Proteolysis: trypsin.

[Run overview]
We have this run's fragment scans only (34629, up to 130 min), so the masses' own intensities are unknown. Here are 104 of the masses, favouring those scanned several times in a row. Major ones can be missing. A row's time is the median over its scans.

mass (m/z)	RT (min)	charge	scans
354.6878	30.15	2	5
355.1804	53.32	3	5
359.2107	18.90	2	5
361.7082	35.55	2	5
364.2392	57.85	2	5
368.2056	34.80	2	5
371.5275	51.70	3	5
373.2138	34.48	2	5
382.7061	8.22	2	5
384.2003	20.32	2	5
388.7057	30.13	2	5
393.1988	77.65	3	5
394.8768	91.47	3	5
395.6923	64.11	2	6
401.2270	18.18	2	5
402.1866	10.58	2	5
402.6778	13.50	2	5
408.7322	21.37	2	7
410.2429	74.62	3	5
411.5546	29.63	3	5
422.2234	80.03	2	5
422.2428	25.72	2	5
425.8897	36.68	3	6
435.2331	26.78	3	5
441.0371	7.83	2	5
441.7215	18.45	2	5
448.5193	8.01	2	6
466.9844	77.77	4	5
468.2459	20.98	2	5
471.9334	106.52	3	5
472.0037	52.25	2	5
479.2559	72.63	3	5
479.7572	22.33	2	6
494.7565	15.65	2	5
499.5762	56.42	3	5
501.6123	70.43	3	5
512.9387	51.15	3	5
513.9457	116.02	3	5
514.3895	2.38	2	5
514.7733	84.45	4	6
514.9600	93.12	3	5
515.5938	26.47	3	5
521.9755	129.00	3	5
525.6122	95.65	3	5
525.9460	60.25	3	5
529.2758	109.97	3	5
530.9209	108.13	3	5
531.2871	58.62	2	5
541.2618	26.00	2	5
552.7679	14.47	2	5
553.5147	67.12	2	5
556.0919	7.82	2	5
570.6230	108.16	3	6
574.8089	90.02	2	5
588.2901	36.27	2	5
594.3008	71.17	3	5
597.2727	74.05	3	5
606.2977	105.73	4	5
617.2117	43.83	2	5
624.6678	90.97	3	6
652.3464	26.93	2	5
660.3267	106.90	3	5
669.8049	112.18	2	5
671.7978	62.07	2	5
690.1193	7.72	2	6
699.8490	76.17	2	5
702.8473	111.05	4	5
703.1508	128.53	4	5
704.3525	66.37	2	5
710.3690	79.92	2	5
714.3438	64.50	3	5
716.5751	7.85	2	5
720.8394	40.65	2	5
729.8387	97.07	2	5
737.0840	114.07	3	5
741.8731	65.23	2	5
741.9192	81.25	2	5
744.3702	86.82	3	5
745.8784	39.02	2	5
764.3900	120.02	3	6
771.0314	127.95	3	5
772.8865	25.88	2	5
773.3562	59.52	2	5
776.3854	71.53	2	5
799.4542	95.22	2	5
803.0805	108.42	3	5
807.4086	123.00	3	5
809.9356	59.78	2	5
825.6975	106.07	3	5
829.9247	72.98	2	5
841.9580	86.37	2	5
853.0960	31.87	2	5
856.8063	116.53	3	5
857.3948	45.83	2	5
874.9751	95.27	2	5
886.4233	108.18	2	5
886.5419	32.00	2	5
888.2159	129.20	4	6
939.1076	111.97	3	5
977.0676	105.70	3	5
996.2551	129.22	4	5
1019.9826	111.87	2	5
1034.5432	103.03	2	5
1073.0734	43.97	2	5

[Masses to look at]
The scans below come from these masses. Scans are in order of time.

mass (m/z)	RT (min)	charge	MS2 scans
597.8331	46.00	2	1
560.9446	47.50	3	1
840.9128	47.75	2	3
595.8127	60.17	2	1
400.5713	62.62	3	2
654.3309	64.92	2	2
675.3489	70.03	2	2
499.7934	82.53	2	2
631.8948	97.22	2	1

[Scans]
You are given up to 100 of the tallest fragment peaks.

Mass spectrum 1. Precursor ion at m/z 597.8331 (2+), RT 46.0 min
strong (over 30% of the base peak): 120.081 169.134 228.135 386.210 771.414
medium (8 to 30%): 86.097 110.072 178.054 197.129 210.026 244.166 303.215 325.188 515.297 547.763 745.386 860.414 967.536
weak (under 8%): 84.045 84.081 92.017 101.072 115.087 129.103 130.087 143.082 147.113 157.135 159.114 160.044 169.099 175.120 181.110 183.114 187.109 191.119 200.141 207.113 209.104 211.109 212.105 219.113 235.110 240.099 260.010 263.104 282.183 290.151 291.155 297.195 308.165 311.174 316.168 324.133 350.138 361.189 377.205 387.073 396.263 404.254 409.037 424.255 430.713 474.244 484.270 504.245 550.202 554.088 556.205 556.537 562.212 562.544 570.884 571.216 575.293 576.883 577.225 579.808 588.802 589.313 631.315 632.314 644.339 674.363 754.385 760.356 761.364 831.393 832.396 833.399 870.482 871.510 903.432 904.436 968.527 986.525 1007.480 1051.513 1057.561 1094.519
Shortlist: {"LNPVPVTGQNR": "confident"}
Fragment assignments: y1+ = 175.120; y4+ = 474.244; y5+ = 575.293; y6+ = 674.363; y7+ = 771.414; y7++ = 386.210; y8+ = 870.482; y9+ = 967.536; y9++ = 484.270; b2+ = 228.135; b3+ = 325.188; b4+ = 424.255; y7-NH3+ = 754.385; y7-H2O++ = 377.205; b2-NH3+ = 211.109; b3-NH3+ = 308.165; a2+ = 200.141; a3+ = 297.195; a4+ = 396.263; int(NPV) = 311.174; Imm-Q-NH3 = 84.045; Imm-L/I = 86.097; Imm-Q = 101.072

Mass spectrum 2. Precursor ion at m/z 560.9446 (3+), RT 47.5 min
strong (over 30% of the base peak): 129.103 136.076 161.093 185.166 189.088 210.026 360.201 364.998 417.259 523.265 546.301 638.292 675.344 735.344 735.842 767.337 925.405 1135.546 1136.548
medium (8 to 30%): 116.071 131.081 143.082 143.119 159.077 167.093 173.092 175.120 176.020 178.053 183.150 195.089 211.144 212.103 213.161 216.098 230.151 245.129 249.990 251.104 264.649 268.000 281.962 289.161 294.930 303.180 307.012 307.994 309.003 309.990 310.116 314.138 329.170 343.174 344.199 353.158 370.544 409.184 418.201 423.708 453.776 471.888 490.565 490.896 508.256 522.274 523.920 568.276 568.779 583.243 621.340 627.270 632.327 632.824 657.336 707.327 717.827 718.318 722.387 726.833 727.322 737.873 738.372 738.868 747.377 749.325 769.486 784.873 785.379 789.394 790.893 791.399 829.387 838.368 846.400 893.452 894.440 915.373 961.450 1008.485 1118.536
Shortlist: {"TSQTKPISAEDYGQR": "confident"}
Fragment assignments: y1+ = 175.120; y2+ = 303.180; y3+ = 360.201; y4+ = 523.265; y5+ = 638.292; y6+ = 767.337; y7+ = 838.368; y8+ = 925.405; y10+ = 1135.546; y10++ = 568.276; y11++ = 632.327; b2+ = 189.088; b10++ = 522.274; y3-NH3+ = 343.174; y6-H2O+ = 749.325; y13-H2O++ = 737.873; a2+ = 161.093; Imm-Y = 136.076; y10++ isotope = 568.779; y11++ isotope = 632.824; y10+ isotope = 1136.548
Looks chimeric with: IVGHDVTNGNEEGGRK (3+, m/z 561.28): b2+ = 213.161; y4+ = 417.259; y5+ = 546.301; b6+ = 621.340; y6+ = 675.344; b7+ = 722.387; y7+ = 789.394; b9+ = 893.452

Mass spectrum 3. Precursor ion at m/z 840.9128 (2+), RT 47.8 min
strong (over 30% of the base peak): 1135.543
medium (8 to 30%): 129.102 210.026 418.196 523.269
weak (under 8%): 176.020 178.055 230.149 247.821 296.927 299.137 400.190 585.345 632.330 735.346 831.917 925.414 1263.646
Same neutral mass as scan 2, at another charge and at about the same time. The peaks in common include that scan's y4+, y8+, y10+ and y11++.
Shortlist: {"TSQTKPISAEDYGQR": "fairly confident"}
Fragment assignments: y4+ = 523.269; y8+ = 925.414; y10+ = 1135.543; y11+ = 1263.646; y11++ = 632.330; b4+ = 418.196; b3-H2O+ = 299.137; b4-H2O+ = 400.190; parent-H2O++ = 831.917

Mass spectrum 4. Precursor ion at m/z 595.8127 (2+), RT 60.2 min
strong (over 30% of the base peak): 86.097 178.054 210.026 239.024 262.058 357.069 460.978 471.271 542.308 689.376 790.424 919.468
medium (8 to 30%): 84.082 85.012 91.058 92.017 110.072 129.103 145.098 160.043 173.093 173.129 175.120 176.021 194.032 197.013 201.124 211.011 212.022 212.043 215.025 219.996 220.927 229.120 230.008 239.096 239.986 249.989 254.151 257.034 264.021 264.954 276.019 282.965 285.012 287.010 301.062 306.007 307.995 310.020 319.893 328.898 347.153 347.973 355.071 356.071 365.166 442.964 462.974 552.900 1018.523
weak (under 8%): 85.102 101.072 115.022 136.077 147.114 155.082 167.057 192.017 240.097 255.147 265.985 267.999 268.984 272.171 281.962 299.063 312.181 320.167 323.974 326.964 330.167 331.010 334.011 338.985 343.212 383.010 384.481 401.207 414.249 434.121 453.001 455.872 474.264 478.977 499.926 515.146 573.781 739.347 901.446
Shortlist: {"ATVETFAGAAPR": "confident"}
Fragment assignments: y1+ = 175.120; y2+ = 272.171; y3+ = 343.212; y4+ = 414.249; y5+ = 471.271; y6+ = 542.308; y7+ = 689.376; y8+ = 790.424; b2+ = 173.093; b4+ = 401.207; b10+ = 919.468; y2-NH3+ = 255.147; b2-H2O+ = 155.082; b3-H2O+ = 254.151; b10-H2O+ = 901.446; a2+ = 145.098; int(TVE) = 330.167

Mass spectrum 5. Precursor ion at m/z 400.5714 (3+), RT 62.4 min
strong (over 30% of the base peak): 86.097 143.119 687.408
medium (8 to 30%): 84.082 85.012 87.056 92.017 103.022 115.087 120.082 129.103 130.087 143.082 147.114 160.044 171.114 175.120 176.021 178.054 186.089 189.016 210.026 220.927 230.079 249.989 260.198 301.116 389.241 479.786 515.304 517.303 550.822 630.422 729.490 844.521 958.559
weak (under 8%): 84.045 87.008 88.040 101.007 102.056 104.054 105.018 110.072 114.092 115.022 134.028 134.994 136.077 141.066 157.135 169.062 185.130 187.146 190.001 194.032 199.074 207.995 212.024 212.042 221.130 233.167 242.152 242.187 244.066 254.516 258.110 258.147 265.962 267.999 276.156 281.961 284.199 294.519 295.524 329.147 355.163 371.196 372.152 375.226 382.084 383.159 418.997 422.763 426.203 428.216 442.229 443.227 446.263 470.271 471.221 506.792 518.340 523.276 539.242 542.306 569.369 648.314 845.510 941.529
Shortlist: {"VAANDVIKIEK": "confident"}
Fragment assignments: y1+ = 147.114; y2+ = 276.156; y3+ = 389.241; y5+ = 630.422; y6+ = 729.490; y7+ = 844.521; y7++ = 422.763; y8+ = 958.559; y8++ = 479.786; y9++ = 515.304; y10++ = 550.822; b2+ = 171.114; b3+ = 242.152; b5+ = 471.221; y1-H2O+ = 129.103; y1-NH3+ = 130.087; y2-H2O+ = 258.147; y8-NH3+ = 941.529; y9-NH3++ = 506.792; y10-NH3++ = 542.306; a2+ = 143.119; a5+ = 443.227; int(AND) = 301.116; int(NDV) = 329.147; int(AAND) = 372.152; int(NDVI) = 442.229; Imm-E-H2O = 84.045; Imm-K-NH3 = 84.082; Imm-L/I = 86.097; Imm-N = 87.056; Imm-D = 88.040; Imm-E = 102.056

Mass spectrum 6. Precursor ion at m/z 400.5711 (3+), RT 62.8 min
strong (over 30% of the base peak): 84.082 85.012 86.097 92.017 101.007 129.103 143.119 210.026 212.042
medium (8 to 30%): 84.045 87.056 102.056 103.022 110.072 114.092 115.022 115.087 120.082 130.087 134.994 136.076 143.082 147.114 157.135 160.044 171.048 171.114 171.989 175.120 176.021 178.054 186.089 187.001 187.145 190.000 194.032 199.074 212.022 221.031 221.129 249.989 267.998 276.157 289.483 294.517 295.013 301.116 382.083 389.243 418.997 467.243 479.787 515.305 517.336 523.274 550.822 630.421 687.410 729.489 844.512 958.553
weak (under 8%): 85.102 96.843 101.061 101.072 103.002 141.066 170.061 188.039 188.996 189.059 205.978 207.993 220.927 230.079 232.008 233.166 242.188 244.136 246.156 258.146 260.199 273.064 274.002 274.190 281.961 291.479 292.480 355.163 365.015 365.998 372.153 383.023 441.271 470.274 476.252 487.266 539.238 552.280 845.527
The same precursor as scan 5 and at about the same time. Shared peaks include that scan's y3+, y5+, y6+, y7+, y8+, y8++, y9++ and y10++.
Shortlist: {"VAANDVIKIEK": "confident"}
Fragment assignments: y1+ = 147.114; y2+ = 276.157; y3+ = 389.243; y4+ = 517.336; y5+ = 630.421; y6+ = 729.489; y7+ = 844.512; y8+ = 958.553; y8++ = 479.787; y9++ = 515.305; y10++ = 550.822; b2+ = 171.114; y1-H2O+ = 129.103; y1-NH3+ = 130.087; y2-H2O+ = 258.146; b6-H2O+ = 552.280; a2+ = 143.119; int(AND) = 301.116; int(AAND) = 372.153; Imm-E-H2O = 84.045; Imm-K-NH3 = 84.082; Imm-L/I = 86.097; Imm-N = 87.056; Imm-E = 102.056

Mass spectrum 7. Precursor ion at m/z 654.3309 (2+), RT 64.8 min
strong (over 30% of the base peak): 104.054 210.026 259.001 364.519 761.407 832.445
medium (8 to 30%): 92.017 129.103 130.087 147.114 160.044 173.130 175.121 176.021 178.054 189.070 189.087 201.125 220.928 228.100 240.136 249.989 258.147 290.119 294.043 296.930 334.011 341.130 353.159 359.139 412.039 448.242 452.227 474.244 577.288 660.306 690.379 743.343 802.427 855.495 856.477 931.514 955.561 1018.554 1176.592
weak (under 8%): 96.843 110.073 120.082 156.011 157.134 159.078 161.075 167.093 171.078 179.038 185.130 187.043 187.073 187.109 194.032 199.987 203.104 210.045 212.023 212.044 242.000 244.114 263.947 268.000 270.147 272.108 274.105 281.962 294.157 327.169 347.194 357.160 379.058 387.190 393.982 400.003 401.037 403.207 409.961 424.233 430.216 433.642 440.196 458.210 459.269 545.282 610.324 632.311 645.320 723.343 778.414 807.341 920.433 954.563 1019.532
Shortlist: {"MGTSVAALETAEK": "confident"}
Fragment assignments: y1+ = 147.114; y3+ = 347.194; y4+ = 448.242; y5+ = 577.288; y6+ = 690.379; y7+ = 761.407; y8+ = 832.445; y9+ = 931.514; y10+ = 1018.554; b2+ = 189.070; b3+ = 290.119; y1-H2O+ = 129.103; y1-NH3+ = 130.087; y2-H2O+ = 258.147; b3-H2O+ = 272.108; b4-H2O+ = 359.139; b5-H2O+ = 458.210; a2+ = 161.075; Imm-M = 104.054

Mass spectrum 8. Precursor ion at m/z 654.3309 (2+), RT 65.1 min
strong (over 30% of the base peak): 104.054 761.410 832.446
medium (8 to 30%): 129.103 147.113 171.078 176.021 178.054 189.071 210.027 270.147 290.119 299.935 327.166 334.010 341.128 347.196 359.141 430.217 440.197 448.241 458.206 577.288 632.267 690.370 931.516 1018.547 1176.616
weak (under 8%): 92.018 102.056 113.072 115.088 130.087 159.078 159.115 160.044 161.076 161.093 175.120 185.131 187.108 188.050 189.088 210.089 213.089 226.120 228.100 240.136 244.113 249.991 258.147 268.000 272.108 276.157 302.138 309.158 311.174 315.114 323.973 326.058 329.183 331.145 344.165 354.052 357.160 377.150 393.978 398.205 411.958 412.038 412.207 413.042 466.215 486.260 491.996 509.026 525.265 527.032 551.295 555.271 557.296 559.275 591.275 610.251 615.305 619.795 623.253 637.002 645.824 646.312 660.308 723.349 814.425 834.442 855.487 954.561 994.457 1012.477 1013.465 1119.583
Same precursor as scan 7 and at about the same time. Recurring here: scan 7's y3+, y4+, y5+, y6+, y7+, y8+, y9+ and y10+.
Shortlist: {"MGTSVAALETAEK": "confident"}
Fragment assignments: y1+ = 147.113; y2+ = 276.157; y3+ = 347.196; y4+ = 448.241; y5+ = 577.288; y6+ = 690.370; y7+ = 761.410; y8+ = 832.446; y9+ = 931.516; y10+ = 1018.547; y12+ = 1176.616; b2+ = 189.071; b3+ = 290.119; b4+ = 377.150; y1-H2O+ = 129.103; y1-NH3+ = 130.087; y2-H2O+ = 258.147; y3-H2O+ = 329.183; y5-H2O+ = 559.275; y11-H2O++ = 551.295; b3-H2O+ = 272.108; b4-H2O+ = 359.141; b5-H2O+ = 458.206; a2+ = 161.076; parent-NH3++ = 645.824; int(GT) = 159.078; int(SV-CO) = 159.115; int(TS-CO) = 161.093; int(TS-H2O) = 171.078; int(AL) = 185.131; int(SV) = 187.108; int(TS) = 189.088; int(ETA) = 302.138; Imm-E = 102.056; Imm-M = 104.054

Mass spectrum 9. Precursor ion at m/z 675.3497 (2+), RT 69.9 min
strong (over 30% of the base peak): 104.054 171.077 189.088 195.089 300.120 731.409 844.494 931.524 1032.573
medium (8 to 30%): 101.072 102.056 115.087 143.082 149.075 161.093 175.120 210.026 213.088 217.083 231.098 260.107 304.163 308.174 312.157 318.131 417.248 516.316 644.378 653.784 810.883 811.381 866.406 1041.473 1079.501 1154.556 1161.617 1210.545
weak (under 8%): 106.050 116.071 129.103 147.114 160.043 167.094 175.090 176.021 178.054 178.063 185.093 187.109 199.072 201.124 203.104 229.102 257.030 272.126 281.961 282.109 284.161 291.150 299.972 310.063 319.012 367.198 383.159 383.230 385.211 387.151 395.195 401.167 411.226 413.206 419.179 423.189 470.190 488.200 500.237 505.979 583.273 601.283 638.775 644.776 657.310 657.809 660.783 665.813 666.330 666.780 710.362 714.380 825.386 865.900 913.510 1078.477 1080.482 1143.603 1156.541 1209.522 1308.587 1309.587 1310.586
Shortlist: {"TSETSLSQVIER": "confident"}
Fragment assignments: y1+ = 175.120; y2+ = 304.163; y3+ = 417.248; y4+ = 516.316; y5+ = 644.378; y6+ = 731.409; y7+ = 844.494; y8+ = 931.524; y9+ = 1032.573; y10+ = 1161.617; b2+ = 189.088; b3+ = 318.131; b4+ = 419.179; y6-NH3+ = 714.380; y8-H2O+ = 913.510; y10-H2O+ = 1143.603; b2-H2O+ = 171.077; b3-H2O+ = 300.120; b4-H2O+ = 401.167; b5-H2O+ = 488.200; b6-H2O+ = 601.283; a2+ = 161.093; int(SE-H2O) = 199.072; int(SL) = 201.124; int(ET-CO) = 203.104; int(ET-H2O) = 213.088; int(SE) = 217.083; int(ET) = 231.098; Imm-Q = 101.072; Imm-E = 102.056

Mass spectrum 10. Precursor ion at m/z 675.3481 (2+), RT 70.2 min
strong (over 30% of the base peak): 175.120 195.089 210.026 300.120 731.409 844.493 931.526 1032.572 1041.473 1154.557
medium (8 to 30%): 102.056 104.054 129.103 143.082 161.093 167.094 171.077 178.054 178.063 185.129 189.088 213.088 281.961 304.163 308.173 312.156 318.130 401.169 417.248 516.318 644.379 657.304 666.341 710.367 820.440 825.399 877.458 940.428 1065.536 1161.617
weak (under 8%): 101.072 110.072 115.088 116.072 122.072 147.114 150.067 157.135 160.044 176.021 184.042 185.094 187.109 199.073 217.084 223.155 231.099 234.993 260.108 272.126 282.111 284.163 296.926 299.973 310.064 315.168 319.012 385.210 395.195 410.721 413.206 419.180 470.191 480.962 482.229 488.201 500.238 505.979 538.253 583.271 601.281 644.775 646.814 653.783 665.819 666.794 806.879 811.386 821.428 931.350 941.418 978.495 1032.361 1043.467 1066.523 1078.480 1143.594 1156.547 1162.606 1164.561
Same precursor as scan 9 and at about the same time. Recurring here: scan 9's y3+, y4+, y5+, y6+, y7+, y8+, y9+ and y10+.
Shortlist: {"TSETSLSQVIER": "confident"}
Fragment assignments: y1+ = 175.120; y2+ = 304.163; y3+ = 417.248; y4+ = 516.318; y5+ = 644.379; y6+ = 731.409; y7+ = 844.493; y8+ = 931.526; y9+ = 1032.572; y10+ = 1161.617; b2+ = 189.088; b3+ = 318.130; b4+ = 419.180; b2-H2O+ = 171.077; b3-H2O+ = 300.120; b4-H2O+ = 401.169; b5-H2O+ = 488.201; b6-H2O+ = 601.281; a2+ = 161.093; parent-H2O++ = 666.341; int(SE-H2O) = 199.073; int(ET-H2O) = 213.088; int(SE) = 217.084; int(ET) = 231.099; int(SQV) = 315.168; Imm-Q = 101.072; Imm-E = 102.056
Looks chimeric with: GHLTDDC(cam)VLYR (2+, m/z 674.82): b2+ = 195.089; b3+ = 308.173; y5+ = 710.367; y6+ = 825.399; y7+ = 940.428; y8+ = 1041.473; y9+ = 1154.557

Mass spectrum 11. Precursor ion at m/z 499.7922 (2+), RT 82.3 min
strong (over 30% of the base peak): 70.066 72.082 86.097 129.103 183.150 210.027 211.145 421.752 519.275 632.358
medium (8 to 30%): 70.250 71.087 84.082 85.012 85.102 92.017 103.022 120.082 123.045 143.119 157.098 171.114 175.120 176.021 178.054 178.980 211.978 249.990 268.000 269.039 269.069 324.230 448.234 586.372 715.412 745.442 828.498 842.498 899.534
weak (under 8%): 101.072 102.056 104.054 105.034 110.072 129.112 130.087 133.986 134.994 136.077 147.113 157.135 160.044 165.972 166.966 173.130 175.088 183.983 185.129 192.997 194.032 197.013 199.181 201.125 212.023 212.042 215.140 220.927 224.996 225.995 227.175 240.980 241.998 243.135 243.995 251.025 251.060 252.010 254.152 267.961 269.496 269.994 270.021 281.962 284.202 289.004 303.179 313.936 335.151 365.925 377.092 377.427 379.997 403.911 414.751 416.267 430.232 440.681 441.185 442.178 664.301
Shortlist: {"GVPLLAIC(cam)R": "confident"}
Fragment assignments: y1+ = 175.120; y2+ = 335.151; y3+ = 448.234; y4+ = 519.275; y5+ = 632.358; y6+ = 745.442; y7+ = 842.498; y7++ = 421.752; b2+ = 157.098; b3+ = 254.152; a2+ = 129.103; int(LA-CO) = 157.135; int(PL-CO) = 183.150; int(LA) = 185.129; int(LL-CO) = 199.181; int(PL) = 211.145; int(LL) = 227.175; int(PLL) = 324.230; Imm-P = 70.066; Imm-V = 72.082; Imm-L/I = 86.097
Looks chimeric with: VAIEGLLQR (2+, m/z 499.80): b2+ = 171.114; y2+ = 303.179; y5+ = 586.372; y6+ = 715.412; y7+ = 828.498; y8+ = 899.534

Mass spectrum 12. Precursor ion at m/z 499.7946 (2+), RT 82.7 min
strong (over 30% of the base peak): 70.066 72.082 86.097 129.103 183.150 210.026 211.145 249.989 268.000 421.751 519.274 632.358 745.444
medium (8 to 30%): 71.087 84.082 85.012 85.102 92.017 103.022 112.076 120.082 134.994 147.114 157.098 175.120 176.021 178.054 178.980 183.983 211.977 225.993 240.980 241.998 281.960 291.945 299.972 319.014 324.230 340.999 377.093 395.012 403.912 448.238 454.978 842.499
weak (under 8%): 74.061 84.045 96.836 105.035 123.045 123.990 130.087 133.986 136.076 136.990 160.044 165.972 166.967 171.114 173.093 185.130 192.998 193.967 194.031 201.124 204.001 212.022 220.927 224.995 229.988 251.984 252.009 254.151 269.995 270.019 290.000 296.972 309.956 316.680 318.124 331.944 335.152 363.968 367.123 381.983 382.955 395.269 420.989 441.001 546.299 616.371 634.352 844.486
The same precursor as scan 11 and at about the same time. The peaks in common include scan 11's y1+, y2+, y3+, y4+, y5+, y6+, y7+ and y7++.
Shortlist: {"GVPLLAIC(cam)R": "confident"}
Fragment assignments: y1+ = 175.120; y2+ = 335.152; y3+ = 448.238; y4+ = 519.274; y5+ = 632.358; y5++ = 316.680; y6+ = 745.444; y7+ = 842.499; y7++ = 421.751; b2+ = 157.098; b3+ = 254.151; y2-NH3+ = 318.124; a2+ = 129.103; int(PL-CO) = 183.150; int(LA) = 185.130; int(PL) = 211.145; int(PLL) = 324.230; int(PLLA) = 395.269; Imm-P = 70.066; Imm-V = 72.082; Imm-L/I = 86.097

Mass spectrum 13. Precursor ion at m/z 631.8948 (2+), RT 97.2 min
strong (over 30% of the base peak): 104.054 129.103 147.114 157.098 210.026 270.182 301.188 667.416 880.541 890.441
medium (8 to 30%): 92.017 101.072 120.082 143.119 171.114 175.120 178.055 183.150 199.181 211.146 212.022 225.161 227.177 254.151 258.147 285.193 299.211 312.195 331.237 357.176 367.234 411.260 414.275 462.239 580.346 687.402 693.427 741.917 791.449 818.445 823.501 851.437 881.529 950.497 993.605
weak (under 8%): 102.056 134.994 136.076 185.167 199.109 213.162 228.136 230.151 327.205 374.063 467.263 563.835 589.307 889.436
Shortlist: {"GVLLGGVPGVLPGK": "confident"}
Fragment assignments: y1+ = 147.114; y3+ = 301.188; y4+ = 414.275; y7+ = 667.416; y9+ = 823.501; y10+ = 880.541; y11+ = 993.605; b2+ = 157.098; b3+ = 270.182; b8+ = 693.427; a2+ = 129.103; int(LGG) = 228.136; int(GVP) = 254.151; int(LGGV) = 327.205; int(PGVL) = 367.234

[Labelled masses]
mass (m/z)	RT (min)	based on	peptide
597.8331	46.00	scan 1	LNPVPVTGQNR
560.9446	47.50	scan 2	TSQTKPISAEDYGQR
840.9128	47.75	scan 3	TSQTKPISAEDYGQR
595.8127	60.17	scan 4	ATVETFAGAAPR
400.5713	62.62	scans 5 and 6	VAANDVIKIEK
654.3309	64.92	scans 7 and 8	MGTSVAALETAEK
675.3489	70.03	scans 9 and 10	TSETSLSQVIER
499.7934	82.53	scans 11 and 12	GVPLLAIC(cam)R
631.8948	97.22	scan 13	GVLLGGVPGVLPGK